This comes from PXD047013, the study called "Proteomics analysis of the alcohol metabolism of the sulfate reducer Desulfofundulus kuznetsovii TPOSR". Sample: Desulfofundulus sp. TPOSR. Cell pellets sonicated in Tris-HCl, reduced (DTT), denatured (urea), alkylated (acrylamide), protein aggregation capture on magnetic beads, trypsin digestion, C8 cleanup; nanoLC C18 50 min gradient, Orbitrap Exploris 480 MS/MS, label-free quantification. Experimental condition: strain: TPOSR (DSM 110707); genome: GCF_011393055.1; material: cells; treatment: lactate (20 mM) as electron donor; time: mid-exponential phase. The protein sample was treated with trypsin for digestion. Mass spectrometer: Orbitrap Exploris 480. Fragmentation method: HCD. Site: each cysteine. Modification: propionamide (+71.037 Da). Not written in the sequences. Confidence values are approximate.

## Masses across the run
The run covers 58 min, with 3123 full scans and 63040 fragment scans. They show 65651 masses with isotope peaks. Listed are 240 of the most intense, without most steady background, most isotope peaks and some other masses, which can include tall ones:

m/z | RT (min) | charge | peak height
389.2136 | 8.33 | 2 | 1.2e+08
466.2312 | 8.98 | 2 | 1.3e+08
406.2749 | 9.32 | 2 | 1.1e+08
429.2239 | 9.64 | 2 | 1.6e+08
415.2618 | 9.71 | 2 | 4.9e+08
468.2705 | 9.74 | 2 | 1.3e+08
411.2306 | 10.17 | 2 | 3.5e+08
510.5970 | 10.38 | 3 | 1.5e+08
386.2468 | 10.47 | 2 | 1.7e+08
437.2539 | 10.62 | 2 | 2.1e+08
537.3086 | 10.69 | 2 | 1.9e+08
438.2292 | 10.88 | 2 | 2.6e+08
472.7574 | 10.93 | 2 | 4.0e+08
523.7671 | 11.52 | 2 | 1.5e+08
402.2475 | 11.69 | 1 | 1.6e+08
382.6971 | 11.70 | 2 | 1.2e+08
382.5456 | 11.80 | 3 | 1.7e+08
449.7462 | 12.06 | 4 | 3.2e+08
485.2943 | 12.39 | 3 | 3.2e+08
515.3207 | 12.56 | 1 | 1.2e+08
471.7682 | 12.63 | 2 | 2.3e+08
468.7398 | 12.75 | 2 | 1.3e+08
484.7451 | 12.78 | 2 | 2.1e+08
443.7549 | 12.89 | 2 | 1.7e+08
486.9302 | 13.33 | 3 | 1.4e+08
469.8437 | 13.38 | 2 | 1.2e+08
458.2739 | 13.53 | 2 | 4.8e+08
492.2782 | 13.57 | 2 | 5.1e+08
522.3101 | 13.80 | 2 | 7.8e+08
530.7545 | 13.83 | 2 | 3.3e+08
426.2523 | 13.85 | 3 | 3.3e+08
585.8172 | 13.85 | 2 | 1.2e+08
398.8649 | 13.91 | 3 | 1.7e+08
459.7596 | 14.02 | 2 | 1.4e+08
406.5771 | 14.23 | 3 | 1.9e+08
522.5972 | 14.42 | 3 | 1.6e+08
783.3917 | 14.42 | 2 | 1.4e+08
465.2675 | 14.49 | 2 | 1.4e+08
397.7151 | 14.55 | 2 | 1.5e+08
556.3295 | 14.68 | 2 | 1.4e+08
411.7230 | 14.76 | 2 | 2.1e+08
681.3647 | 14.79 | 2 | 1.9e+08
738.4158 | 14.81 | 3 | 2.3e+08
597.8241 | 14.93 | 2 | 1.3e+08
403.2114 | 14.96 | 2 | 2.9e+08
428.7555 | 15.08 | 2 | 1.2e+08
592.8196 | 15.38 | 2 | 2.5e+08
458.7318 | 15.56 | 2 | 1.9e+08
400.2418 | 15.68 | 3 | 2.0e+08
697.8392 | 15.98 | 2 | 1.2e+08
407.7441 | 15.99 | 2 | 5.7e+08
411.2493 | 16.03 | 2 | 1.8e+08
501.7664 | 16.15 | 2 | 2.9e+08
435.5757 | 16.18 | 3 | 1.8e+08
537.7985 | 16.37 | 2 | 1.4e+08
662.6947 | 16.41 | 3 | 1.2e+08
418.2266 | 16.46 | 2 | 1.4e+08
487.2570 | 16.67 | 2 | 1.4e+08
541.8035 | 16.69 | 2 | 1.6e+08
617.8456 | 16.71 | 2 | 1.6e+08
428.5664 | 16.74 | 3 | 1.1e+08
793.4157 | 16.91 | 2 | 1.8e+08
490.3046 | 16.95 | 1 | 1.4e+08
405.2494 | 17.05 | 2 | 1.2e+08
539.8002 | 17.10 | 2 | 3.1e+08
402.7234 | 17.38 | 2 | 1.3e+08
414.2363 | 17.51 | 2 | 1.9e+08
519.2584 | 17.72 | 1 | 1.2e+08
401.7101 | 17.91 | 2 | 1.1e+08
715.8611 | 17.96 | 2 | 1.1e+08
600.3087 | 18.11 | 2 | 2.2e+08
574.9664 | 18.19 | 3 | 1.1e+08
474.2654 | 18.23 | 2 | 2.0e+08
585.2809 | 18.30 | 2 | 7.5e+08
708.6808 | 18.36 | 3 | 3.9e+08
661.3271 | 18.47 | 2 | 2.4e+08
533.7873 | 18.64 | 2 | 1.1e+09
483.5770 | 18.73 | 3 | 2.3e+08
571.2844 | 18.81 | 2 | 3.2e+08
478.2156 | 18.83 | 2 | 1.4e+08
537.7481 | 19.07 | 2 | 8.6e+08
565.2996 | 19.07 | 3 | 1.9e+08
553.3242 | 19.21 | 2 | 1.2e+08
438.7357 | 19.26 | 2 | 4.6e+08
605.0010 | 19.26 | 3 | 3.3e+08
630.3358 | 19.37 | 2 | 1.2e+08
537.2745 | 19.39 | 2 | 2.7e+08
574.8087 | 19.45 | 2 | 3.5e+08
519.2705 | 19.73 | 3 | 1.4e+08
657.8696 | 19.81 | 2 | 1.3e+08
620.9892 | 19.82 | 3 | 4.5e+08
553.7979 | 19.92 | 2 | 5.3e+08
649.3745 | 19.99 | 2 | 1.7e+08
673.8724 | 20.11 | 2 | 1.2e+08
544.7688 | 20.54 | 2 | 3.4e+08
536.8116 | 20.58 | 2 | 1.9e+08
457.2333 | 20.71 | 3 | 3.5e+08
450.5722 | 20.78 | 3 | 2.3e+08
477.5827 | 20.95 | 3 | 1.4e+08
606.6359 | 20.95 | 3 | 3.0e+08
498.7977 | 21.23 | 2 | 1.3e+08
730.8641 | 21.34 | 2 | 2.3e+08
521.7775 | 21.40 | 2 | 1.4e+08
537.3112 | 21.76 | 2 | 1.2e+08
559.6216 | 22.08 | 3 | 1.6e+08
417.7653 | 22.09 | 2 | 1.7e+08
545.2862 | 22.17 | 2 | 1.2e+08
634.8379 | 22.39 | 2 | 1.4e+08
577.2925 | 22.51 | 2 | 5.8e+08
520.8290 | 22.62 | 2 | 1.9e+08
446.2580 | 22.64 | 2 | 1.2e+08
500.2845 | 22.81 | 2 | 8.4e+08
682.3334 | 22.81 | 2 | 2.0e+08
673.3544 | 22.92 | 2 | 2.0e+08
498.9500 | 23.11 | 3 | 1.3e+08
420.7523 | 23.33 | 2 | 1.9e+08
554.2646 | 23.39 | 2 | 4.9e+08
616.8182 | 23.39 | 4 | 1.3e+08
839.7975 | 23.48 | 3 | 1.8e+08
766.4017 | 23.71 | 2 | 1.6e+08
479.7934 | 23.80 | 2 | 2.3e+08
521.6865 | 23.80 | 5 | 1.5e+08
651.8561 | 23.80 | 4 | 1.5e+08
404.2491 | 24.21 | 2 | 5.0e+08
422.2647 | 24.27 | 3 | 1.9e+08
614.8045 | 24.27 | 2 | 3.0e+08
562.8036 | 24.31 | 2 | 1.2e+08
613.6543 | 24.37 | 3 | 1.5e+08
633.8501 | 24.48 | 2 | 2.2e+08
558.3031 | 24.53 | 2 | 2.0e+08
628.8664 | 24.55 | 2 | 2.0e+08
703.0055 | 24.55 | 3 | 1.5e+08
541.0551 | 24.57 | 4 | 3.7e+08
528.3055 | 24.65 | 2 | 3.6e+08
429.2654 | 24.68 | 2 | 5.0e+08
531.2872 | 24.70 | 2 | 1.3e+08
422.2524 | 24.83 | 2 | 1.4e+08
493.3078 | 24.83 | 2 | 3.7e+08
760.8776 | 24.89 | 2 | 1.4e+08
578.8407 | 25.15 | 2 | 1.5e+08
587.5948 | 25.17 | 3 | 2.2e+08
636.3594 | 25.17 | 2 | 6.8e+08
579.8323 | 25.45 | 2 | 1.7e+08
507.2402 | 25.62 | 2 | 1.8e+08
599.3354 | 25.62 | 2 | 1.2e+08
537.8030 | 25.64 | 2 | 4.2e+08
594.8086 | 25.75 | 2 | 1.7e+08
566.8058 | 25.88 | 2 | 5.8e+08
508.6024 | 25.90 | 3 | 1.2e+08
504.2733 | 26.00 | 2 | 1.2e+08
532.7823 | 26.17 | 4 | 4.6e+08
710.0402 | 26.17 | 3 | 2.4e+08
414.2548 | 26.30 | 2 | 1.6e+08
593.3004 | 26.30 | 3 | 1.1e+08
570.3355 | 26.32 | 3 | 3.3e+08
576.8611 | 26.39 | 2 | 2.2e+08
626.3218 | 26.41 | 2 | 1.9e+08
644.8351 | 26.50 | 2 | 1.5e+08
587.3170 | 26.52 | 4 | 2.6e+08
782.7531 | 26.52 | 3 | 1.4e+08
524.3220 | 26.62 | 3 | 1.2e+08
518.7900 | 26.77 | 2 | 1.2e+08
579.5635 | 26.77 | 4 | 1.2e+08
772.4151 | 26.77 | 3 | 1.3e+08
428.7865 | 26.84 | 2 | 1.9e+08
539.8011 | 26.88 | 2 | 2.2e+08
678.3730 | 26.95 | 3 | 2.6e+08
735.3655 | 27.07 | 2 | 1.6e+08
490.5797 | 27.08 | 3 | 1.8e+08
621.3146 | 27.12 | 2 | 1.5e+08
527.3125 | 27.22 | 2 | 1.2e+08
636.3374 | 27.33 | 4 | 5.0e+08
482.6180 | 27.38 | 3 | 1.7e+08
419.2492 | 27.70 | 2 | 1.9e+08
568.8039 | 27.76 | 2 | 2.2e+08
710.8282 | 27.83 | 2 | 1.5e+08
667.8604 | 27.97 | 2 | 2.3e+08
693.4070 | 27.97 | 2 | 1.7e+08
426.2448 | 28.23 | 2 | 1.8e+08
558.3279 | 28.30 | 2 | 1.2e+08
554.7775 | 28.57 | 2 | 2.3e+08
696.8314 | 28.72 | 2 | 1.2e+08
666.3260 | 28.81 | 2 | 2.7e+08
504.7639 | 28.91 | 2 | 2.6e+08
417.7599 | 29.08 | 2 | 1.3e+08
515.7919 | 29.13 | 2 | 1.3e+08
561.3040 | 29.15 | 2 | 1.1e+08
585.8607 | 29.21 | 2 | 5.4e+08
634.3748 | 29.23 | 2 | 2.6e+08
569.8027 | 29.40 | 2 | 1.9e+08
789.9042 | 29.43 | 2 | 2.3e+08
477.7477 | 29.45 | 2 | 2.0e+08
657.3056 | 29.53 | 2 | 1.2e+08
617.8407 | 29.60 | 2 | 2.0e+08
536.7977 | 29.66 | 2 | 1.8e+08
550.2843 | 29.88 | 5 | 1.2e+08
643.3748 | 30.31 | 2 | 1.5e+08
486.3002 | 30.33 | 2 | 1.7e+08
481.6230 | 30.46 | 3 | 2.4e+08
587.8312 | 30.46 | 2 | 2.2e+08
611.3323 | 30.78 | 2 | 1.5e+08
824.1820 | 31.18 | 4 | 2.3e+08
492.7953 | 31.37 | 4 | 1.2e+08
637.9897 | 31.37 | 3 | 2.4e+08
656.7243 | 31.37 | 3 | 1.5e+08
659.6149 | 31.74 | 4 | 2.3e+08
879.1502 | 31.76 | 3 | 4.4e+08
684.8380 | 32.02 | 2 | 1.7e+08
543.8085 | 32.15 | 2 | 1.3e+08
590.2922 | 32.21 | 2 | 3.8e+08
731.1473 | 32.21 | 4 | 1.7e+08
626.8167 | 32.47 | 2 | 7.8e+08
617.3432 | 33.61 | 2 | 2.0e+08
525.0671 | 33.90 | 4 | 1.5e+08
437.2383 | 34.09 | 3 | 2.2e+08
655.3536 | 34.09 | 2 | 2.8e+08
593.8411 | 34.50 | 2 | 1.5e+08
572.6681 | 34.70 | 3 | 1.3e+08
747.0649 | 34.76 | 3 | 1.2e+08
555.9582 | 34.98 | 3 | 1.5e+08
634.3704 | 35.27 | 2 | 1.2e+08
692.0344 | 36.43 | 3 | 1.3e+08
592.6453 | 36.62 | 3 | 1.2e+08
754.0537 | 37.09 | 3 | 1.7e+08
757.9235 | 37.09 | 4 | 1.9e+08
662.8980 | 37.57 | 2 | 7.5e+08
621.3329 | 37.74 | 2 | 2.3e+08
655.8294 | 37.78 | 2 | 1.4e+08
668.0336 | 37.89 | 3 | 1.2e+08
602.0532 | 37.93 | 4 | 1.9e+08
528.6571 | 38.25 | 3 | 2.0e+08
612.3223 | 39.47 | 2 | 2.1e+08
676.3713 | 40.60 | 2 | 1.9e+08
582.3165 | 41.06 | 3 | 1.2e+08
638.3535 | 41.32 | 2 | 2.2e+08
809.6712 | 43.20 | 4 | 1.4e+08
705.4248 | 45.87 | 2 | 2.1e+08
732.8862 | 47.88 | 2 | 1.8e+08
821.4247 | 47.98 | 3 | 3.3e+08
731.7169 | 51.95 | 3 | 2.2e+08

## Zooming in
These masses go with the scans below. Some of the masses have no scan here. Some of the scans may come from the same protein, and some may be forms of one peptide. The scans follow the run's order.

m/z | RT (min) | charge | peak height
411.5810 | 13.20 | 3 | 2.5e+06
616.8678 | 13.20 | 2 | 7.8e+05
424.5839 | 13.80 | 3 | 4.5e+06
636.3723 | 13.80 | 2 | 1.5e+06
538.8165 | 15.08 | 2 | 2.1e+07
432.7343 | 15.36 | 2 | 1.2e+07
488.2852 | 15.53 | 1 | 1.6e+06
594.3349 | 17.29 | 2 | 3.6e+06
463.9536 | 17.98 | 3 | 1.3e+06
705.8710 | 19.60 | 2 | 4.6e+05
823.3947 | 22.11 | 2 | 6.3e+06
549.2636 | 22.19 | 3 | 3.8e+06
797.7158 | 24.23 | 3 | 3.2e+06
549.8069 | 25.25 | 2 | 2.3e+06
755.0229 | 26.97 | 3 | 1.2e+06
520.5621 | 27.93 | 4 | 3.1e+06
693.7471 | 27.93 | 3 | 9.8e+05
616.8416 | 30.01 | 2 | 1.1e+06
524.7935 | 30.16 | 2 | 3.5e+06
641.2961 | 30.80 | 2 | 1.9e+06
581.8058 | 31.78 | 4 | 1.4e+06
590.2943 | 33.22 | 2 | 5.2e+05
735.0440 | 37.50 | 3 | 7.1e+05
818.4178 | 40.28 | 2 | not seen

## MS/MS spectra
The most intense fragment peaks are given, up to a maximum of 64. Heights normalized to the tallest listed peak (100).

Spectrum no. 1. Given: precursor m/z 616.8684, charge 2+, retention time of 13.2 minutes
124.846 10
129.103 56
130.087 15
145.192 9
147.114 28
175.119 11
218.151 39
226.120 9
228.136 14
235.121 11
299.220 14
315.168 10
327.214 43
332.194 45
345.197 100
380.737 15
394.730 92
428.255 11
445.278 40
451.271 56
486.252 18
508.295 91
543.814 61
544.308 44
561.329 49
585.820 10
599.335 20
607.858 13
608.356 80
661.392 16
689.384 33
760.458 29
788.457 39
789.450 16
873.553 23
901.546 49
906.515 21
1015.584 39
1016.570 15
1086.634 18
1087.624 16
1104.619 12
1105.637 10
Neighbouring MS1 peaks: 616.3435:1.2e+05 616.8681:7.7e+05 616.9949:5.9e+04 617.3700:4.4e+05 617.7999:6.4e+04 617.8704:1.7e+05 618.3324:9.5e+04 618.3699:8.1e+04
Sequence: RGIPHQVLNAK
ID confidence: almost certain
Protein: Protein translocase subunit SecA (secA, A0A1M6BYY3, Desulfofundulus thermosubterraneus)
Fragment annotation:
124.846 10 none
129.103 56 y1-H2O
130.087 15 y1-NH3
145.192 9 none
147.114 28 y1
175.119 11 none
218.151 39 y2
226.120 9 none
228.136 14 int(QV)
235.121 11 int(PH)
299.220 14 a3
315.168 10 y3-NH3
327.214 43 b3
332.194 45 y3
345.197 100 b6^2+
380.737 15 none
394.730 92 b7^2+
428.255 11 y4-NH3
445.278 40 y4
451.271 56 b8^2+
486.252 18 none
508.295 91 b9^2+
543.814 61 b10^2+
544.308 44 b5-NH3
561.329 49 b5
585.820 10 none
599.335 20 none
607.858 13 precursor-H2O^2+
608.356 80 precursor-NH3^2+
661.392 16 a6
689.384 33 b6
760.458 29 a7
788.457 39 b7
789.450 16 none
873.553 23 none
901.546 49 b8
906.515 21 y8
1015.584 39 b9
1016.570 15 none
1086.634 18 b10
1087.624 16 none
1104.619 12 none
1105.637 10 none

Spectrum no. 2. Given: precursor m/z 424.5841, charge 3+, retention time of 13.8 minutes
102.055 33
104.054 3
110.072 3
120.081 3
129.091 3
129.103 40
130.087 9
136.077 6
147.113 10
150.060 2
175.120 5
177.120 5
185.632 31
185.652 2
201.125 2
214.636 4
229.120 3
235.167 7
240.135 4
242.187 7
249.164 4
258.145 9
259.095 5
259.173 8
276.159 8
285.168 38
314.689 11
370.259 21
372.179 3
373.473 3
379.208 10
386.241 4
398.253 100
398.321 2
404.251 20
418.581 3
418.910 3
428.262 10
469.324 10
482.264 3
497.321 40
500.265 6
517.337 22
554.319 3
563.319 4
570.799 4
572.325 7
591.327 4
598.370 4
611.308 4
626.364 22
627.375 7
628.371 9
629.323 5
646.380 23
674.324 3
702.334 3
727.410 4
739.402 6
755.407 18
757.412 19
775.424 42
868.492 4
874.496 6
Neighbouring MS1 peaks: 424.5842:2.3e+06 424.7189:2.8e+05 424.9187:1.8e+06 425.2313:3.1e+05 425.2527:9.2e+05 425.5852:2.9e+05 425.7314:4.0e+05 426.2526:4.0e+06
Sequence: RQIVEELKEK
ID confidence: almost certain
Protein: Protein translocase subunit SecA (secA, A0A1M6BYY3, Desulfofundulus thermosubterraneus)
Fragment annotation:
102.055 33 imm(E)
104.054 3 none
110.072 3 none
120.081 3 none
129.091 3 none
129.103 40 y1-H2O
130.087 9 y1-NH3
136.077 6 none
147.113 10 y1
150.060 2 none
175.120 5 none
177.120 5 none
185.632 31 none
185.652 2 none
201.125 2 int(VE-CO)
214.636 4 none
229.120 3 int(VE)
235.167 7 none
240.135 4 none
242.187 7 int(LK)
249.164 4 b4^2+
258.145 9 y2-H2O
259.095 5 int(EE)
259.173 8 y4^2+
276.159 8 y2
285.168 38 b2
314.689 11 y5-H2O^2+
370.259 21 a3
372.179 3 int(EEL)
373.473 3 none
379.208 10 y6-H2O^2+
386.241 4 y3-H2O
398.253 100 b3
398.321 2 none
404.251 20 y3
418.581 3 precursor-H2O^3+
418.910 3 precursor-NH3^3+
428.262 10 none
469.324 10 a4
482.264 3 none
497.321 40 b4
500.265 6 none
517.337 22 y4
554.319 3 b9-H2O^2+
563.319 4 b9^2+
570.799 4 none
572.325 7 none
591.327 4 none
598.370 4 a5
611.308 4 none
626.364 22 b5
627.375 7 none
628.371 9 y5-H2O
629.323 5 none
646.380 23 y5
674.324 3 none
702.334 3 none
727.410 4 a6
739.402 6 none
755.407 18 b6
757.412 19 y6-H2O
775.424 42 y6
868.492 4 b7
874.496 6 y7

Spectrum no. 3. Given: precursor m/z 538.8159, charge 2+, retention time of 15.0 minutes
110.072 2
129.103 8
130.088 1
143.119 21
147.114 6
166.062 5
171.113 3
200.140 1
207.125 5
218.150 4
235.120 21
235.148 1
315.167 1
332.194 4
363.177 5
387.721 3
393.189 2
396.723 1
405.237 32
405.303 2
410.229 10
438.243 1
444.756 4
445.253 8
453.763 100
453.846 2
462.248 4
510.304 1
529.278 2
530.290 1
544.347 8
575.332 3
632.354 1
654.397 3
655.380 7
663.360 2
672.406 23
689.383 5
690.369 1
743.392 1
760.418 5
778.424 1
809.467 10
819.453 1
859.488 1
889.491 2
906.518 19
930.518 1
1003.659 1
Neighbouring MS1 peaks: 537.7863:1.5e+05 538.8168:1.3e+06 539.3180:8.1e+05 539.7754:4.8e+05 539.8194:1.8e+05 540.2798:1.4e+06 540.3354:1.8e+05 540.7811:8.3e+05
Relative to scan 1, this peptide measures about 156.10 Da lighter. Recurring here: scan 1's y1, y2, y3 and y8. Moved by the same mass: that scan's b3 to 171.11 (b2 here), b7 to 632.35 (b6 here), b9 to 859.49 (b8 here), b10 to 930.52 (b9 here).
Sequence: GIPHQVLNAK
ID confidence: almost certain
Protein: Protein translocase subunit SecA (secA, A0A1M6BYY3, Desulfofundulus thermosubterraneus)
Fragment annotation:
110.072 2 imm(H)
129.103 8 y1-H2O
130.088 1 y1-NH3
143.119 21 a2
147.114 6 y1
166.062 5 none
171.113 3 b2
200.140 1 y2-H2O
207.125 5 int(PH-CO)
218.150 4 y2
235.120 21 int(PH)
235.148 1 none
315.167 1 y3-NH3
332.194 4 y3
363.177 5 int(PHQ)
387.721 3 none
393.189 2 none
396.723 1 y7-NH3^2+
405.237 32 y7^2+
405.303 2 none
410.229 10 none
438.243 1 none
444.756 4 none
445.253 8 y8-NH3^2+
453.763 100 y8^2+
453.846 2 none
462.248 4 int(PHQV)
510.304 1 y9^2+
529.278 2 none
530.290 1 none
544.347 8 y5
575.332 3 int(PHQVL)
632.354 1 b6
654.397 3 none
655.380 7 y6-NH3
663.360 2 none
672.406 23 y6
689.383 5 none
690.369 1 none
743.392 1 none
760.418 5 none
778.424 1 none
809.467 10 y7
819.453 1 none
859.488 1 b8
889.491 2 y8-NH3
906.518 19 y8
930.518 1 b9
1003.659 1 none

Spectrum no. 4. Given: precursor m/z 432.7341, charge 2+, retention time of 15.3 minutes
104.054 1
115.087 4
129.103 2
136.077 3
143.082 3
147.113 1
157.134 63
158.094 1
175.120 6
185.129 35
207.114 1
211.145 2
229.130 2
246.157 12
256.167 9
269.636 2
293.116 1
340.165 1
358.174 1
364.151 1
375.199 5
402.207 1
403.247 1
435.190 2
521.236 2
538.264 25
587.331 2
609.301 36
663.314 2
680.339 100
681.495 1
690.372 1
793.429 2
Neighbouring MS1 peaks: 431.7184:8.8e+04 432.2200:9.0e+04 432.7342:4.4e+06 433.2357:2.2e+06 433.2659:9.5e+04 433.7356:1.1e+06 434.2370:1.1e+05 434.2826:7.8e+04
Sequence: ALAAYEAR
ID confidence: almost certain
Protein: Protein translocase subunit SecA (secA, A0A1M6BYY3, Desulfofundulus thermosubterraneus)
Fragment annotation:
104.054 1 none
115.087 4 int(AA-CO)
129.103 2 none
136.077 3 imm(Y)
143.082 3 int(AA)
147.113 1 none
157.134 63 a2
158.094 1 y1-NH3
175.120 6 y1
185.129 35 b2
207.114 1 none
211.145 2 none
229.130 2 y2-NH3
246.157 12 y2
256.167 9 b3
269.636 2 y4^2+
293.116 1 int(YE)
340.165 1 none
358.174 1 y3-NH3
364.151 1 int(AYE)
375.199 5 y3
402.207 1 none
403.247 1 none
435.190 2 int(AAYE)
521.236 2 y4-NH3
538.264 25 y4
587.331 2 none
609.301 36 y5
663.314 2 y6-NH3
680.339 100 y6
681.495 1 none
690.372 1 none
793.429 2 y7

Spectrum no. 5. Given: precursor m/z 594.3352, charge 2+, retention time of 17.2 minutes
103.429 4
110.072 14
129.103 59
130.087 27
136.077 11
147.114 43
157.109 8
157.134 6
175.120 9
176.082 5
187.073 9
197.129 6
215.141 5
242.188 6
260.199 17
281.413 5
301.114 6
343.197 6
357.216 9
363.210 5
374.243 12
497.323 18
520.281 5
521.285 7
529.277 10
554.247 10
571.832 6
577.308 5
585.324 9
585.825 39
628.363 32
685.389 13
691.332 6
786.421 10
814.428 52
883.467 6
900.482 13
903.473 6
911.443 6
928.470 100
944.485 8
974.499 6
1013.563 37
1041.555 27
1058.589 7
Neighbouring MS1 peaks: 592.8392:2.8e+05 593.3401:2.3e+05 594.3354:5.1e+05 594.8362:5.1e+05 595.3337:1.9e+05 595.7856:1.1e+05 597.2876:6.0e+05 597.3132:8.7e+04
Sequence: RQVLMGENLK
ID confidence: almost certain
Protein: Protein translocase subunit SecA (secA, A0A1M6BYY3, Desulfofundulus thermosubterraneus)
Fragment annotation:
103.429 4 none
110.072 14 none
129.103 59 y1-H2O
130.087 27 y1-NH3
136.077 11 none
147.114 43 y1
157.109 8 none
157.134 6 none
175.120 9 none
176.082 5 none
187.073 9 int(GE)
197.129 6 none
215.141 5 none
242.188 6 y2-H2O
260.199 17 y2
281.413 5 none
301.114 6 int(GEN)
343.197 6 b6^2+
357.216 9 y3-NH3
363.210 5 none
374.243 12 y3
497.323 18 b4
520.281 5 none
521.285 7 b9^2+
529.277 10 none
554.247 10 none
571.832 6 none
577.308 5 none
585.324 9 precursor-H2O^2+
585.825 39 precursor-NH3^2+
628.363 32 b5
685.389 13 b6
691.332 6 none
786.421 10 y7-H2O
814.428 52 b7
883.467 6 none
900.482 13 a8
903.473 6 none
911.443 6 b8-NH3
928.470 100 b8
944.485 8 none
974.499 6 none
1013.563 37 y9-H2O
1041.555 27 b9
1058.589 7 none

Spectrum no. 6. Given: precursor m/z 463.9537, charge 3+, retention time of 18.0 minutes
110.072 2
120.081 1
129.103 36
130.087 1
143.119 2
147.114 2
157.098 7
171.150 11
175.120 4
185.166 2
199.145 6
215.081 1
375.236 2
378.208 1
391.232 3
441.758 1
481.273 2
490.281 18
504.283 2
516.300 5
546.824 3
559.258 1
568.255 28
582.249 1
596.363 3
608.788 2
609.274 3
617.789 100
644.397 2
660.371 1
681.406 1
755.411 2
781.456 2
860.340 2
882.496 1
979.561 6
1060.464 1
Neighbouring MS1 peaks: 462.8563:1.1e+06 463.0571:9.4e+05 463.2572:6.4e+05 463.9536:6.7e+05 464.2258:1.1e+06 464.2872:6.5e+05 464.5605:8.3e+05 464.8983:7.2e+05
Sequence: VVVIPTHKPMIR
ID confidence: almost certain
Protein: Protein translocase subunit SecA (secA, A0A1M6BYY3, Desulfofundulus thermosubterraneus)
Fragment annotation:
110.072 2 imm(H)
120.081 1 none
129.103 36 none
130.087 1 none
143.119 2 none
147.114 2 none
157.098 7 none
171.150 11 a2
175.120 4 y1
185.166 2 none
199.145 6 b2
215.081 1 none
375.236 2 none
378.208 1 none
391.232 3 y6^2+
441.758 1 y7^2+
481.273 2 y8-H2O^2+
490.281 18 y8^2+
504.283 2 none
516.300 5 y4
546.824 3 y9^2+
559.258 1 none
568.255 28 none
582.249 1 none
596.363 3 y10^2+
608.788 2 none
609.274 3 none
617.789 100 none
644.397 2 y5
660.371 1 none
681.406 1 none
755.411 2 none
781.456 2 y6
860.340 2 none
882.496 1 y7
979.561 6 y8
1060.464 1 none

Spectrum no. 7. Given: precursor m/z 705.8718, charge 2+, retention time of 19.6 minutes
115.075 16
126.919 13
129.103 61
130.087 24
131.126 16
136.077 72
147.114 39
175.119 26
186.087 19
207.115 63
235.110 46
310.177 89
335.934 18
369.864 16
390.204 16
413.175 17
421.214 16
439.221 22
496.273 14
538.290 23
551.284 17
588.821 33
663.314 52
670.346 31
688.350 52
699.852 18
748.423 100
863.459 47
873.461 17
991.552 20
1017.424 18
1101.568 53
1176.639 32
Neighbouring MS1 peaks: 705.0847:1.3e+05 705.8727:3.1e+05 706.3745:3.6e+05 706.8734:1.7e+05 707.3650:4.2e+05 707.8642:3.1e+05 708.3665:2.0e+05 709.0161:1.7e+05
Sequence: AYGQKDPLVEYK
ID confidence: almost certain
Protein: Protein translocase subunit SecA (secA, A0A1M6BYY3, Desulfofundulus thermosubterraneus)
Fragment annotation:
115.075 16 none
126.919 13 none
129.103 61 y1-H2O
130.087 24 y1-NH3
131.126 16 none
136.077 72 imm(Y)
147.114 39 y1
175.119 26 none
186.087 19 int(GQ)
207.115 63 a2
235.110 46 b2
310.177 89 y2
335.934 18 none
369.864 16 none
390.204 16 none
413.175 17 none
421.214 16 y3-H2O
439.221 22 y3
496.273 14 y8^2+
538.290 23 y4
551.284 17 b10^2+
588.821 33 y10^2+
663.314 52 b6
670.346 31 y11^2+
688.350 52 none
699.852 18 none
748.423 100 y6
863.459 47 y7
873.461 17 b8
991.552 20 y8
1017.424 18 none
1101.568 53 b10
1176.639 32 y10

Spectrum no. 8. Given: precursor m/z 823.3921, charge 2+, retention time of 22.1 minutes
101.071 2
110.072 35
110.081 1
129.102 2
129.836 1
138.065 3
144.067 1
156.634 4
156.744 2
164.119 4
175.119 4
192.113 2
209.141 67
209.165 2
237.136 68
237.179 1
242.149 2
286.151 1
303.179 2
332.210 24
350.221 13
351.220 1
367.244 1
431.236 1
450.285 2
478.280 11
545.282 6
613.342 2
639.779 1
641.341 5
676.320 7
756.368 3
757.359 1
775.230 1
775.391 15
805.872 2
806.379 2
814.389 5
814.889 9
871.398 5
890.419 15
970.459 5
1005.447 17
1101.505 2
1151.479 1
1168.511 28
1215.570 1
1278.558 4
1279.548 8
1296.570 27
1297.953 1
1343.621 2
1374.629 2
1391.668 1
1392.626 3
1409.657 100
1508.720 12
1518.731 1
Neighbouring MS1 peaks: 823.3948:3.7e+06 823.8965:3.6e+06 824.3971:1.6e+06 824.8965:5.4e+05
Sequence: HVLQYDDVMNQQR
ID confidence: almost certain
Protein: Protein translocase subunit SecA (secA, A0A1M6BYY3, Desulfofundulus thermosubterraneus)
Fragment annotation:
101.071 2 imm(Q)
110.072 35 imm(H)
110.081 1 none
129.102 2 none
129.836 1 none
138.065 3 none
144.067 1 none
156.634 4 none
156.744 2 none
164.119 4 none
175.119 4 y1
192.113 2 none
209.141 67 a2
209.165 2 none
237.136 68 b2
237.179 1 none
242.149 2 int(LQ)
286.151 1 y2-NH3
303.179 2 y2
332.210 24 b3-H2O
350.221 13 b3
351.220 1 none
367.244 1 none
431.236 1 y3
450.285 2 a4
478.280 11 b4
545.282 6 y4
613.342 2 none
639.779 1 y10-H2O^2+
641.341 5 b5
676.320 7 y5
756.368 3 b6
757.359 1 none
775.230 1 none
775.391 15 y6
805.872 2 none
806.379 2 none
814.389 5 precursor-H2O^2+
814.889 9 precursor-NH3^2+
871.398 5 b7
890.419 15 y7
970.459 5 b8
1005.447 17 y8
1101.505 2 b9
1151.479 1 y9-NH3
1168.511 28 y9
1215.570 1 none
1278.558 4 y10-H2O
1279.548 8 y10-NH3
1296.570 27 y10
1297.953 1 none
1343.621 2 b11
1374.629 2 none
1391.668 1 none
1392.626 3 y11-NH3
1409.657 100 y11
1508.720 12 y12
1518.731 1 none

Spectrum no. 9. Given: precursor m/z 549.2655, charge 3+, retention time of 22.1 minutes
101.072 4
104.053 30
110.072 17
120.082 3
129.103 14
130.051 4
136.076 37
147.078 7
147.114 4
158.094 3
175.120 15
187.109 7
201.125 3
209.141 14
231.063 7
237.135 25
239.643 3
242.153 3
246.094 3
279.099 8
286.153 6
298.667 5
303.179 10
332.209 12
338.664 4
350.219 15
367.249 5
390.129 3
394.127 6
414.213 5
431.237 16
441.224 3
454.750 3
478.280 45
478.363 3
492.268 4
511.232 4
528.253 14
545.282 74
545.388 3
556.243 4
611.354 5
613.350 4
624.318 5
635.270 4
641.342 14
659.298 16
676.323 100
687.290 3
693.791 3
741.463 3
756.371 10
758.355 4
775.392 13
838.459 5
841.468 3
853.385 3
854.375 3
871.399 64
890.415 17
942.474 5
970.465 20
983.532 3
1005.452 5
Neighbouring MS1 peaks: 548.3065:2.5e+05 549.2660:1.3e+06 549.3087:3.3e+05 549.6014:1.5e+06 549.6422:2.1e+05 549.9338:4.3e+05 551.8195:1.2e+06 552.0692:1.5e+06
Same neutral mass as scan 8, at another charge and at about the same time. Shared peaks include scan 8's y1, y2, y3, y4, y5, y6, y7 and y8.
Sequence: HVLQYDDVMNQQR
ID confidence: almost certain
Protein: Protein translocase subunit SecA (secA, A0A1M6BYY3, Desulfofundulus thermosubterraneus)
Fragment annotation:
101.072 4 imm(Q)
104.053 30 imm(M)
110.072 17 imm(H)
120.082 3 none
129.103 14 none
130.051 4 none
136.076 37 imm(Y)
147.078 7 none
147.114 4 none
158.094 3 y1-NH3
175.120 15 y1
187.109 7 none
201.125 3 none
209.141 14 a2
231.063 7 int(DD)
237.135 25 b2
239.643 3 b4^2+
242.153 3 none
246.094 3 int(MN)
279.099 8 int(YD)
286.153 6 y2-NH3
298.667 5 none
303.179 10 y2
332.209 12 b3-H2O
338.664 4 y5^2+
350.219 15 b3
367.249 5 none
390.129 3 none
394.127 6 int(YDD)
414.213 5 y3-NH3
431.237 16 y3
441.224 3 none
454.750 3 none
478.280 45 b4
478.363 3 none
492.268 4 none
511.232 4 none
528.253 14 y4-NH3
545.282 74 y4
545.388 3 none
556.243 4 none
611.354 5 none
613.350 4 a5
624.318 5 b5-NH3
635.270 4 none
641.342 14 b5
659.298 16 y5-NH3
676.323 100 y5
687.290 3 none
693.791 3 none
741.463 3 none
756.371 10 b6
758.355 4 none
775.392 13 y6
838.459 5 none
841.468 3 none
853.385 3 b7-H2O
854.375 3 b7-NH3
871.399 64 b7
890.415 17 y7
942.474 5 a8
970.465 20 b8
983.532 3 none
1005.452 5 y8

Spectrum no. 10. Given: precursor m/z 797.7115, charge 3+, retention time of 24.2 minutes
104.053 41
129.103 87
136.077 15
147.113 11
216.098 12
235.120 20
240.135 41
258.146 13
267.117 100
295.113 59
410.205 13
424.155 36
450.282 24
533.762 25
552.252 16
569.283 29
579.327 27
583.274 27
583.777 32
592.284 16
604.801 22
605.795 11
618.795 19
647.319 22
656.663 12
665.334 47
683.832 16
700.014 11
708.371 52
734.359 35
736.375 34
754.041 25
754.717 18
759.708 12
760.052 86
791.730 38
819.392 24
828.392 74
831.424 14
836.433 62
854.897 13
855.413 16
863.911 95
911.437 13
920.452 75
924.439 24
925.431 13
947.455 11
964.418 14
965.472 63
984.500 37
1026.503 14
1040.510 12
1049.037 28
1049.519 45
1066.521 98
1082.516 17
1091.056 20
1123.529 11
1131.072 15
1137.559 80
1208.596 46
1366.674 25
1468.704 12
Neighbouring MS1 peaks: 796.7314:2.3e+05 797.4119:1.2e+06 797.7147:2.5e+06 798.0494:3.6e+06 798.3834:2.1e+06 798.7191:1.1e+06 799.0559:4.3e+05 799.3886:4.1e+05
Sequence: MYEKLAGMTGTAATEQEEFRK
ID confidence: highly likely
Protein: Protein translocase subunit SecA (secA, A0A1M6BYY3, Desulfofundulus thermosubterraneus)
Fragment annotation:
104.053 41 imm(M)
129.103 87 y1-H2O
136.077 15 imm(Y)
147.113 11 y1
216.098 12 none
235.120 20 none
240.135 41 int(EK-H2O)
258.146 13 int(EK)
267.117 100 a2
295.113 59 b2
410.205 13 y6-NH3^2+
424.155 36 b3
450.282 24 y3
533.762 25 y8^2+
552.252 16 b4
569.283 29 y9^2+
579.327 27 y4
583.274 27 b11-H2O^2+
583.777 32 b11-H2O^2+ iso1
592.284 16 b11^2+
604.801 22 y10^2+
605.795 11 none
618.795 19 b12-H2O^2+
647.319 22 b5-H2O
656.663 12 none
665.334 47 b5
683.832 16 y12^2+
700.014 11 none
708.371 52 y5
734.359 35 y13^2+
736.375 34 b6
754.041 25 y20^3+
754.717 18 none
759.708 12 none
760.052 86 none
791.730 38 none
819.392 24 none
828.392 74 y15^2+
831.424 14 none
836.433 62 y6
854.897 13 y16-H2O^2+
855.413 16 none
863.911 95 y16^2+
911.437 13 y17-H2O^2+
920.452 75 y17^2+
924.439 24 b8
925.431 13 none
947.455 11 y7-H2O
964.418 14 none
965.472 63 y7
984.500 37 y18^2+
1026.503 14 none
1040.510 12 y19-NH3^2+
1049.037 28 none
1049.519 45 none
1066.521 98 y8
1082.516 17 b10
1091.056 20 none
1123.529 11 none
1131.072 15 none
1137.559 80 y9
1208.596 46 y10
1366.674 25 y12
1468.704 12 none

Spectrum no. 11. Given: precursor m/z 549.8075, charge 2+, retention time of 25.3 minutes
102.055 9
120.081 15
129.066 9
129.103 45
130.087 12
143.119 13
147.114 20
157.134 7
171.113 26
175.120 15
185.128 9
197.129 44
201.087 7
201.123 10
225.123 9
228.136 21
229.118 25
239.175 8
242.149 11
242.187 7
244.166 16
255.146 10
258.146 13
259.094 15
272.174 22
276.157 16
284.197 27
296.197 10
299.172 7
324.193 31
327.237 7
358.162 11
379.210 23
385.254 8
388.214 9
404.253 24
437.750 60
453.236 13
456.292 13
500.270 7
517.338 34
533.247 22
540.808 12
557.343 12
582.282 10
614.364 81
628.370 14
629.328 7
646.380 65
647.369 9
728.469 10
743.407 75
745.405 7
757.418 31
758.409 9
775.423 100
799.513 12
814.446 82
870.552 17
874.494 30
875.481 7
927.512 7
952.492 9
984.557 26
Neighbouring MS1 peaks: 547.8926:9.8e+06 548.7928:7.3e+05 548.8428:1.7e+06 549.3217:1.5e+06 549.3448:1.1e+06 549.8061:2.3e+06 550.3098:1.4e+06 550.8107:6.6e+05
Compared with scan 2, the neutral mass is about 173.13 Da lighter. Recurring here: that scan's y1, y2, y3, y4, y5, y6 and y7. Shifted by that mass: scan 2's b3 to 225.12 (b2 here), b4 to 324.19 (b3 here), b5 to 453.24 (b4 here), b6 to 582.28 (b5 here).
Sequence: [Gln->pyro-Glu]-QIVEELKEK
ID confidence: almost certain
Protein: Protein translocase subunit SecA (secA, A0A1M6BYY3, Desulfofundulus thermosubterraneus)
Fragment annotation:
102.055 9 imm(E)
120.081 15 none
129.066 9 none
129.103 45 y1-H2O
130.087 12 y1-NH3
143.119 13 none
147.114 20 y1
157.134 7 none
171.113 26 none
175.120 15 none
185.128 9 none
197.129 44 a2
201.087 7 none
201.123 10 int(VE-CO)
225.123 9 b2
228.136 21 none
229.118 25 int(VE)
239.175 8 none
242.149 11 none
242.187 7 int(LK)
244.166 16 none
255.146 10 none
258.146 13 y2-H2O
259.094 15 int(EE)
272.174 22 none
276.157 16 y2
284.197 27 none
296.197 10 a3
299.172 7 none
324.193 31 b3
327.237 7 none
358.162 11 int(VEE)
379.210 23 y6-H2O^2+
385.254 8 none
388.214 9 y6^2+
404.253 24 y3
437.750 60 y7^2+
453.236 13 b4
456.292 13 none
500.270 7 none
517.338 34 y4
533.247 22 none
540.808 12 precursor-H2O^2+
557.343 12 none
582.282 10 b5
614.364 81 none
628.370 14 y5-H2O
629.328 7 none
646.380 65 y5
647.369 9 none
728.469 10 none
743.407 75 none
745.405 7 none
757.418 31 y6-H2O
758.409 9 none
775.423 100 y6
799.513 12 none
814.446 82 none
870.552 17 none
874.494 30 y7
875.481 7 none
927.512 7 none
952.492 9 none
984.557 26 none

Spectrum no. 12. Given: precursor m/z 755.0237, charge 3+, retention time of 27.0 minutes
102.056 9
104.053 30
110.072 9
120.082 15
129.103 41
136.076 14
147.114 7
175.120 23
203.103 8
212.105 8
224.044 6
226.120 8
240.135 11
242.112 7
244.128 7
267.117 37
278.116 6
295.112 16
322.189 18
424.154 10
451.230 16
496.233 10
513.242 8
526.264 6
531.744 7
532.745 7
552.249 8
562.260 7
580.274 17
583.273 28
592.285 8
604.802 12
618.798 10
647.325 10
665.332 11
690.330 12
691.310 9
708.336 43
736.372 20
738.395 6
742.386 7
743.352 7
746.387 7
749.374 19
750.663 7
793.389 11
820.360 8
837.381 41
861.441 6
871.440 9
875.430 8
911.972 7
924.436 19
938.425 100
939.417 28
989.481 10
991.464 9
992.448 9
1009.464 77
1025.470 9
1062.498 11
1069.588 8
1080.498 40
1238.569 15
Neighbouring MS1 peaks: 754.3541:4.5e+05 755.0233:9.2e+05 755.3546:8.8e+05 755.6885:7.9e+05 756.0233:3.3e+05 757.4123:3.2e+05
Relative to scan 10, this peptide measures about 128.06 Da lighter. The peaks in common include scan 10's b2, b3, b4, b5, b6, b8 and b11^2+.
Sequence: MYEKLAGMTGTAATEQEEFR
ID confidence: almost certain
Protein: Protein translocase subunit SecA (secA, A0A1M6BYY3, Desulfofundulus thermosubterraneus)
Fragment annotation:
102.056 9 imm(E)
104.053 30 imm(M)
110.072 9 none
120.082 15 imm(F)
129.103 41 none
136.076 14 imm(Y)
147.114 7 none
175.120 23 y1
203.103 8 none
212.105 8 none
224.044 6 none
226.120 8 y3^2+
240.135 11 none
242.112 7 none
244.128 7 int(TAA)
267.117 37 a2
278.116 6 none
295.112 16 b2
322.189 18 y2
424.154 10 b3
451.230 16 y3
496.233 10 y8-H2O^2+
513.242 8 b9^2+
526.264 6 none
531.744 7 y9-H2O^2+
532.745 7 b10-H2O^2+
552.249 8 b4
562.260 7 y4-H2O
580.274 17 y4
583.273 28 b11-H2O^2+
592.285 8 b11^2+
604.802 12 none
618.798 10 b12-H2O^2+
647.325 10 b5-H2O
665.332 11 b5
690.330 12 y5-H2O
691.310 9 y5-NH3
708.336 43 y5
736.372 20 b6
738.395 6 none
742.386 7 none
743.352 7 none
746.387 7 none
749.374 19 none
750.663 7 none
793.389 11 b7
820.360 8 y6-NH3
837.381 41 y6
861.441 6 none
871.440 9 none
875.430 8 none
911.972 7 none
924.436 19 b8
938.425 100 y7
939.417 28 none
989.481 10 none
991.464 9 y8-H2O
992.448 9 y8-NH3
1009.464 77 y8
1025.470 9 b9
1062.498 11 y9-H2O
1069.588 8 none
1080.498 40 y9
1238.569 15 y11

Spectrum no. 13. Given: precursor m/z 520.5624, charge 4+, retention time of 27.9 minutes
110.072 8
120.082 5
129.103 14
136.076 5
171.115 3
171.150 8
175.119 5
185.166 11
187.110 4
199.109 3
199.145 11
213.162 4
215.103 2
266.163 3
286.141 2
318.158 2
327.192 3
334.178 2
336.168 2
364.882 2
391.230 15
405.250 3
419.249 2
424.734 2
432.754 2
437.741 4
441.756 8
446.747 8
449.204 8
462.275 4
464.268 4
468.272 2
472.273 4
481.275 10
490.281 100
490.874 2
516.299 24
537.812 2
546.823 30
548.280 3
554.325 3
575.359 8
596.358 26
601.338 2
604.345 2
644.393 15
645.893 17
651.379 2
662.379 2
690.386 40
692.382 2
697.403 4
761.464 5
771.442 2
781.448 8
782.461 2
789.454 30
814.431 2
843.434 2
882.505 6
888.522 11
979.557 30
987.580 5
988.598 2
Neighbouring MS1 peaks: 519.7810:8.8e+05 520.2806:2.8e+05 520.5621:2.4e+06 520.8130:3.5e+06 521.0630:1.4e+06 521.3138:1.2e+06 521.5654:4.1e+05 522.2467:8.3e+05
Relative to scan 6, the neutral mass is about 689.38 Da heavier. The peaks in common include scan 6's y6, y6^2+, y7, y7^2+, y8, y8^2+, y9^2+ and y10^2+. Moved by the same mass: scan 6's b2 to 888.52 (b8 here).
Sequence: KIYGLDVVVIPTHKPMIR
ID confidence: almost certain
Protein: Protein translocase subunit SecA (secA, A0A1M6BYY3, Desulfofundulus thermosubterraneus)
Fragment annotation:
110.072 8 imm(H)
120.082 5 none
129.103 14 none
136.076 5 imm(Y)
171.115 3 int(GL)
171.150 8 int(VV-CO)
175.119 5 y1
185.166 11 int(VI-CO)
187.110 4 int(DV-CO)
199.109 3 int(PT)
199.145 11 int(VV)
213.162 4 int(VI)
215.103 2 int(DV)
266.163 3 int(HK)
286.141 2 int(GLD)
318.158 2 int(PTH-H2O)
327.192 3 y8^3+
334.178 2 int(IYG)
336.168 2 int(PTH)
364.882 2 y9^3+
391.230 15 y6^2+
405.250 3 b3
419.249 2 y3
424.734 2 none
432.754 2 y7-H2O^2+
437.741 4 none
441.756 8 y7^2+
446.747 8 none
449.204 8 int(YGLD)
462.275 4 b4
464.268 4 none
468.272 2 none
472.273 4 none
481.275 10 y8-H2O^2+
490.281 100 y8^2+
490.874 2 none
516.299 24 y4
537.812 2 y9-H2O^2+
546.823 30 y9^2+
548.280 3 none
554.325 3 b15^3+
575.359 8 b5
596.358 26 y10^2+
601.338 2 none
604.345 2 none
644.393 15 y5
645.893 17 y11^2+
651.379 2 none
662.379 2 none
690.386 40 b6
692.382 2 none
697.403 4 none
761.464 5 a7
771.442 2 b7-H2O
781.448 8 y6
782.461 2 b14^2+
789.454 30 b7
814.431 2 none
843.434 2 none
882.505 6 y7
888.522 11 b8
979.557 30 y8
987.580 5 b9
988.598 2 none

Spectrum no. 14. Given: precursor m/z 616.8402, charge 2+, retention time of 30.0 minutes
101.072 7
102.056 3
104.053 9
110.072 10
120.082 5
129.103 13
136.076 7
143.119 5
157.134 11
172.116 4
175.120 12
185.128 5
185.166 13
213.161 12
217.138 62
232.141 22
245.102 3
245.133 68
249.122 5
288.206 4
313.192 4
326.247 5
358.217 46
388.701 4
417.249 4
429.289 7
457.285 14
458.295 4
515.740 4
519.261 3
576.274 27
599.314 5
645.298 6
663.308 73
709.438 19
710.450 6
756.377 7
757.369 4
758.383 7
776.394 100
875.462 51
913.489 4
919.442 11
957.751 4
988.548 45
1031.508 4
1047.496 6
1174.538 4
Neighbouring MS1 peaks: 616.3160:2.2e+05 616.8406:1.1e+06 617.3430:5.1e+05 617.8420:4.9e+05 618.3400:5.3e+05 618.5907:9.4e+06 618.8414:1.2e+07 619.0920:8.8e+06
Sequence: MILVLSGTADGR
ID confidence: almost certain
Protein: Cobalt-precorrin 6A reductase (SAMN02745219_00949, A0A1M6DKD1, Desulfofundulus thermosubterraneus)
Fragment annotation:
101.072 7 none
102.056 3 none
104.053 9 imm(M)
110.072 10 none
120.082 5 none
129.103 13 none
136.076 7 none
143.119 5 none
157.134 11 none
172.116 4 none
175.120 12 y1
185.128 5 none
185.166 13 int(LV-CO)
213.161 12 int(LV)
217.138 62 a2
232.141 22 y2
245.102 3 none
245.133 68 b2
249.122 5 none
288.206 4 none
313.192 4 none
326.247 5 int(ILV)
358.217 46 b3
388.701 4 y8^2+
417.249 4 none
429.289 7 a4
457.285 14 b4
458.295 4 none
515.740 4 none
519.261 3 none
576.274 27 y6
599.314 5 none
645.298 6 y7-H2O
663.308 73 y7
709.438 19 none
710.450 6 none
756.377 7 none
757.369 4 none
758.383 7 y8-H2O
776.394 100 y8
875.462 51 y9
913.489 4 none
919.442 11 none
957.751 4 none
988.548 45 y10
1031.508 4 none
1047.496 6 none
1174.538 4 none

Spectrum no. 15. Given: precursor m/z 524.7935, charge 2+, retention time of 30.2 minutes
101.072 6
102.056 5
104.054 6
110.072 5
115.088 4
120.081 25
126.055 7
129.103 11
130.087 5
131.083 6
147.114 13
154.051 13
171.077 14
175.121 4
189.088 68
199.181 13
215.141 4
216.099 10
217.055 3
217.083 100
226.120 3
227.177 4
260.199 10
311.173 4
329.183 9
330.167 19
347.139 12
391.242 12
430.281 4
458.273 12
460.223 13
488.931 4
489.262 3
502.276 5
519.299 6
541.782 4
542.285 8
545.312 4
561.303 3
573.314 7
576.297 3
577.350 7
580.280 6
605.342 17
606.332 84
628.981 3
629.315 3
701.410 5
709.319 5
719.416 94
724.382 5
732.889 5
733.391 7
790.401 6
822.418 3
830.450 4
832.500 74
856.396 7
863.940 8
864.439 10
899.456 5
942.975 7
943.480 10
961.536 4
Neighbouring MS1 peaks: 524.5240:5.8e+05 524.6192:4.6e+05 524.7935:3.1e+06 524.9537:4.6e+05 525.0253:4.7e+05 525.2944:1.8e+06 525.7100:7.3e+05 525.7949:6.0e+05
Sequence: SEILSQMLK
ID confidence: almost certain
Protein: a variant or close relative of Protein translocase subunit SecA (secA, A0A1M6BYY3, Desulfofundulus thermosubterraneus)
Fragment annotation:
101.072 6 imm(Q)
102.056 5 imm(E)
104.054 6 imm(M)
110.072 5 none
115.088 4 none
120.081 25 none
126.055 7 none
129.103 11 y1-H2O
130.087 5 y1-NH3
131.083 6 none
147.114 13 y1
154.051 13 none
171.077 14 none
175.121 4 none
189.088 68 a2
199.181 13 int(IL-CO)
215.141 4 none
216.099 10 int(SQ)
217.055 3 none
217.083 100 b2
226.120 3 none
227.177 4 int(IL)
260.199 10 y2
311.173 4 int(LSQ-H2O)
329.183 9 int(LSQ)
330.167 19 b3
347.139 12 int(SQM)
391.242 12 y3
430.281 4 none
458.273 12 none
460.223 13 int(LSQM)
488.931 4 none
489.262 3 none
502.276 5 y4-NH3
519.299 6 y4
541.782 4 none
542.285 8 none
545.312 4 none
561.303 3 none
573.314 7 none
576.297 3 none
577.350 7 none
580.280 6 none
605.342 17 none
606.332 84 y5
628.981 3 none
629.315 3 none
701.410 5 y6-H2O
709.319 5 none
719.416 94 y6
724.382 5 none
732.889 5 none
733.391 7 none
790.401 6 none
822.418 3 none
830.450 4 none
832.500 74 y7
856.396 7 none
863.940 8 none
864.439 10 none
899.456 5 none
942.975 7 none
943.480 10 none
961.536 4 y8

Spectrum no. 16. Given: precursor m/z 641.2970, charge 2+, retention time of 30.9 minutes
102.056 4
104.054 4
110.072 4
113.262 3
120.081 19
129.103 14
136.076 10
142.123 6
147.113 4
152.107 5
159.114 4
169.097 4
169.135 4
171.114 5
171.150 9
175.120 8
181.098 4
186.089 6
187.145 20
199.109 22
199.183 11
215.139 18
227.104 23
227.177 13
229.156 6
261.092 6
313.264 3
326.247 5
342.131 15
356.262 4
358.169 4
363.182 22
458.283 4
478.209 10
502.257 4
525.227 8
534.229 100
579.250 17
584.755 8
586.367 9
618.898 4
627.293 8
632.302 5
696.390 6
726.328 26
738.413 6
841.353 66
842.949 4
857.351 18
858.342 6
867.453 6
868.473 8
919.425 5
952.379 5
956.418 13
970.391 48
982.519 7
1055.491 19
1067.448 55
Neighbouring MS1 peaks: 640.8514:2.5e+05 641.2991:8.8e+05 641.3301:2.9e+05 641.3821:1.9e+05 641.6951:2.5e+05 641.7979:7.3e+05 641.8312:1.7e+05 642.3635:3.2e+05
Sequence: LTPEDFTDMGR
ID confidence: almost certain
Protein: Protein translocase subunit SecA (secA, A0A1M6BYY3, Desulfofundulus thermosubterraneus)
Fragment annotation:
102.056 4 imm(E)
104.054 4 imm(M)
110.072 4 none
113.262 3 none
120.081 19 imm(F)
129.103 14 none
136.076 10 none
142.123 6 none
147.113 4 none
152.107 5 none
159.114 4 none
169.097 4 none
169.135 4 none
171.114 5 int(TP-CO)
171.150 9 none
175.120 8 y1
181.098 4 int(TP-H2O)
186.089 6 none
187.145 20 a2
199.109 22 int(TP)
199.183 11 none
215.139 18 b2
227.104 23 int(PE)
227.177 13 none
229.156 6 none
261.092 6 none
313.264 3 none
326.247 5 none
342.131 15 int(PED)
356.262 4 none
358.169 4 none
363.182 22 y3
458.283 4 none
478.209 10 y4
502.257 4 none
525.227 8 y9-H2O^2+
534.229 100 y9^2+
579.250 17 y5
584.755 8 y10^2+
586.367 9 none
618.898 4 none
627.293 8 none
632.302 5 none
696.390 6 none
726.328 26 y6
738.413 6 none
841.353 66 y7
842.949 4 none
857.351 18 none
858.342 6 none
867.453 6 none
868.473 8 none
919.425 5 none
952.379 5 y8-H2O
956.418 13 none
970.391 48 y8
982.519 7 none
1055.491 19 none
1067.448 55 y9

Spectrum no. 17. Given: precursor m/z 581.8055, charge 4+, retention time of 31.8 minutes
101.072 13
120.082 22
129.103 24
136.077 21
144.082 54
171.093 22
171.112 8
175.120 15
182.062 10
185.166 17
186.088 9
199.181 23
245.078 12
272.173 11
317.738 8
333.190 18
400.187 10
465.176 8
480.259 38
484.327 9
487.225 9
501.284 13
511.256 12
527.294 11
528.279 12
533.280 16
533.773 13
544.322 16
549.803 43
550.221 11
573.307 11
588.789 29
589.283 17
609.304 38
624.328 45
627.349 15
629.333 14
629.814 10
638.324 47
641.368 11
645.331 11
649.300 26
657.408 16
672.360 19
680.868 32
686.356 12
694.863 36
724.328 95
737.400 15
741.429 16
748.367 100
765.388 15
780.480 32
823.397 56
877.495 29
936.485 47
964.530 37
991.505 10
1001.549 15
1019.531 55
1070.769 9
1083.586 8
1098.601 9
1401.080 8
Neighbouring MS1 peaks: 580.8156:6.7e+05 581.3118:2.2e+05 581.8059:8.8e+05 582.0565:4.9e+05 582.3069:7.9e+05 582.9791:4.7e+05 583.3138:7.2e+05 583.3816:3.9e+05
Sequence: DRDYVVKDGQVIIVDEFTGR
ID confidence: almost certain
Protein: Protein translocase subunit SecA (secA, A0A1M6BYY3, Desulfofundulus thermosubterraneus)
Fragment annotation:
101.072 13 imm(Q)
120.082 22 imm(F)
129.103 24 none
136.077 21 imm(Y)
144.082 54 none
171.093 22 none
171.112 8 none
175.120 15 y1
182.062 10 none
185.166 17 none
186.088 9 int(GQ)
199.181 23 none
245.078 12 int(DE)
272.173 11 none
317.738 8 none
333.190 18 y3
400.187 10 int(DGQV)
465.176 8 none
480.259 38 y4
484.327 9 none
487.225 9 none
501.284 13 none
511.256 12 none
527.294 11 none
528.279 12 none
533.280 16 none
533.773 13 none
544.322 16 none
549.803 43 none
550.221 11 none
573.307 11 none
588.789 29 b10^2+
589.283 17 none
609.304 38 y5
624.328 45 none
627.349 15 none
629.333 14 none
629.814 10 b11-NH3^2+
638.324 47 b11^2+
641.368 11 none
645.331 11 none
649.300 26 b5
657.408 16 none
672.360 19 none
680.868 32 none
686.356 12 b12-NH3^2+
694.863 36 b12^2+
724.328 95 y6
737.400 15 none
741.429 16 none
748.367 100 b6
765.388 15 none
780.480 32 none
823.397 56 y7
877.495 29 none
936.485 47 y8
964.530 37 none
991.505 10 none
1001.549 15 none
1019.531 55 none
1070.769 9 none
1083.586 8 none
1098.601 9 none
1401.080 8 none

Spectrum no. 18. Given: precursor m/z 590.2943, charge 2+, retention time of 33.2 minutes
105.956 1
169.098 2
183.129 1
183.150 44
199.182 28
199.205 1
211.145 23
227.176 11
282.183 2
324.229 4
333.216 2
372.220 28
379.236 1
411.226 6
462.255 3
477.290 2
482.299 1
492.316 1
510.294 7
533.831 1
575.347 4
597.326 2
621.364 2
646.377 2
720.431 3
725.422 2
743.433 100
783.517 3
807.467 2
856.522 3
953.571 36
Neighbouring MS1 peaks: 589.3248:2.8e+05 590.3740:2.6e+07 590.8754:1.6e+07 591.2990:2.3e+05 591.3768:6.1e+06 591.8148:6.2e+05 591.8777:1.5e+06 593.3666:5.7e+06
Sequence: RERM[Oxidation]EEVSK
ID confidence: about even
Protein: Uncharacterized protein (GFC01_04925, A0A6N7IPT8, Desulfofundulus thermobenzoicus), if the peptide is right
Fragment annotation:
105.956 1 none
169.098 2 none
183.129 1 none
183.150 44 none
199.182 28 none
199.205 1 none
211.145 23 none
227.176 11 none
282.183 2 none
324.229 4 none
333.216 2 y3
372.220 28 none
379.236 1 none
411.226 6 none
462.255 3 y4
477.290 2 none
482.299 1 none
492.316 1 none
510.294 7 none
533.831 1 none
575.347 4 none
597.326 2 none
621.364 2 none
646.377 2 none
720.431 3 none
725.422 2 none
743.433 100 none
783.517 3 none
807.467 2 none
856.522 3 none
953.571 36 none

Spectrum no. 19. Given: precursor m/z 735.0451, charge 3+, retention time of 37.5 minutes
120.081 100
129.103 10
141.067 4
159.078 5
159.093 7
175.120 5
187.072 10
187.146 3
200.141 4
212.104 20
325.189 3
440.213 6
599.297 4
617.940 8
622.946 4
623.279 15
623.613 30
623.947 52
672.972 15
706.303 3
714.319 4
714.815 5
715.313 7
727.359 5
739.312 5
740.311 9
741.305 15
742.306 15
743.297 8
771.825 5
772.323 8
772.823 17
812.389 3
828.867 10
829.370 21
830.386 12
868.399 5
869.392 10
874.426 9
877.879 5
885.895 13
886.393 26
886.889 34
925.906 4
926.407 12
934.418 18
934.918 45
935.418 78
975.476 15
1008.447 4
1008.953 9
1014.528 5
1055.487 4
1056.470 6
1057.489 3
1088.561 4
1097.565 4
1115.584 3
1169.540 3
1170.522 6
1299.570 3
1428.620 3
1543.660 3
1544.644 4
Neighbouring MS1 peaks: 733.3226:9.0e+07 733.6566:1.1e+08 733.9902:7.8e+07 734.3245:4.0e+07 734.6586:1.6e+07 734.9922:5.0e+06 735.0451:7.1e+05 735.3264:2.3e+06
Sequence: VERESQTLATITFQNYFR
ID confidence: highly likely
Protein: Protein translocase subunit SecA (secA, A0A1M6BYY3, Desulfofundulus thermosubterraneus)
Fragment annotation:
120.081 100 imm(F)
129.103 10 none
141.067 4 none
159.078 5 none
159.093 7 none
175.120 5 y1
187.072 10 none
187.146 3 none
200.141 4 none
212.104 20 none
325.189 3 none
440.213 6 none
599.297 4 y4
617.940 8 none
622.946 4 none
623.279 15 none
623.613 30 none
623.947 52 none
672.972 15 none
706.303 3 none
714.319 4 none
714.815 5 none
715.313 7 none
727.359 5 y5
739.312 5 none
740.311 9 none
741.305 15 none
742.306 15 none
743.297 8 none
771.825 5 none
772.323 8 none
772.823 17 none
812.389 3 b7-H2O
828.867 10 none
829.370 21 none
830.386 12 none
868.399 5 none
869.392 10 none
874.426 9 y6
877.879 5 none
885.895 13 none
886.393 26 none
886.889 34 none
925.906 4 none
926.407 12 none
934.418 18 none
934.918 45 none
935.418 78 none
975.476 15 y7
1008.447 4 none
1008.953 9 none
1014.528 5 b9
1055.487 4 none
1056.470 6 none
1057.489 3 none
1088.561 4 y8
1097.565 4 b10-H2O
1115.584 3 b10
1169.540 3 none
1170.522 6 none
1299.570 3 none
1428.620 3 none
1543.660 3 none
1544.644 4 none

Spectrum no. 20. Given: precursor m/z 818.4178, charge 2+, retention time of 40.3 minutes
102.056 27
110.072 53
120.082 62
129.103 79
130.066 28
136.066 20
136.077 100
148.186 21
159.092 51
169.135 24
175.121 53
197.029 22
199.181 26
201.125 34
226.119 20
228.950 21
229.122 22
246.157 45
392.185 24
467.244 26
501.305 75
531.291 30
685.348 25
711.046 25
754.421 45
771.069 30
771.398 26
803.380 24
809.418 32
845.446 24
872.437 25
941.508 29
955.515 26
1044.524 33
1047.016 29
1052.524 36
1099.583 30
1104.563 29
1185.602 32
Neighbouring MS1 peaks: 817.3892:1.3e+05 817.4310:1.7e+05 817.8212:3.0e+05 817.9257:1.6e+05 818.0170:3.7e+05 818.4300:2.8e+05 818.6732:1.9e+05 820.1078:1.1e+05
Sequence: no confident match

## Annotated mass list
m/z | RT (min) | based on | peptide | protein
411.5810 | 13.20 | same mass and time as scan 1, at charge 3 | RGIPHQVLNAK | secA
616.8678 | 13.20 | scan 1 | RGIPHQVLNAK | secA
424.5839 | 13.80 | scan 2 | RQIVEELKEK | secA
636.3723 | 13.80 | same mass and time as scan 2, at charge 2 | RQIVEELKEK | secA
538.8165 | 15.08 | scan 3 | GIPHQVLNAK | secA
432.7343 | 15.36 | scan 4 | ALAAYEAR | secA
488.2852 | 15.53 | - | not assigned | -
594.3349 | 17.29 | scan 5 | RQVLMGENLK | secA
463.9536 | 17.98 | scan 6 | VVVIPTHKPMIR | secA
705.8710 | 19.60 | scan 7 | AYGQKDPLVEYK | secA
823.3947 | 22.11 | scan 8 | HVLQYDDVMNQQR | secA
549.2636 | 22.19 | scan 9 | HVLQYDDVMNQQR | secA
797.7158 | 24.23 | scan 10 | MYEKLAGMTGTAATEQEEFRK | secA
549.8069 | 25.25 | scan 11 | [Gln->pyro-Glu]-QIVEELKEK | secA
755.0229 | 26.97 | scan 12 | MYEKLAGMTGTAATEQEEFR | secA
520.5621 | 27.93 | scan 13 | KIYGLDVVVIPTHKPMIR | secA
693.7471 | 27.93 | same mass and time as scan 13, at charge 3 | KIYGLDVVVIPTHKPMIR | secA
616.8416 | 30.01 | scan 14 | MILVLSGTADGR | Cobalt-precorrin 6A reductase (A0A1M6DKD1)
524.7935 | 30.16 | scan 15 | SEILSQMLK | a variant or close relative of secA
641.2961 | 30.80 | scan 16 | LTPEDFTDMGR | secA
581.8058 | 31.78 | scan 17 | DRDYVVKDGQVIIVDEFTGR | secA
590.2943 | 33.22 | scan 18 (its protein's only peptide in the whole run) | RERM[Oxidation]EEVSK (only a guess) | Uncharacterized protein (A0A6N7IPT8), if the peptide is right (rests on one peptide)
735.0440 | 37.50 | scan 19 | VERESQTLATITFQNYFR | secA
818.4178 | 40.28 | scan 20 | not assigned | -

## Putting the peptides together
- Scans 1, 2, 3, 4, 5, 6, 7, 8, 9, 10, 11, 12, 13, 15, 16, 17 and 19: 16 peptides of Protein translocase subunit SecA (secA, A0A1M6BYY3, Desulfofundulus thermosubterraneus) or of its close relatives.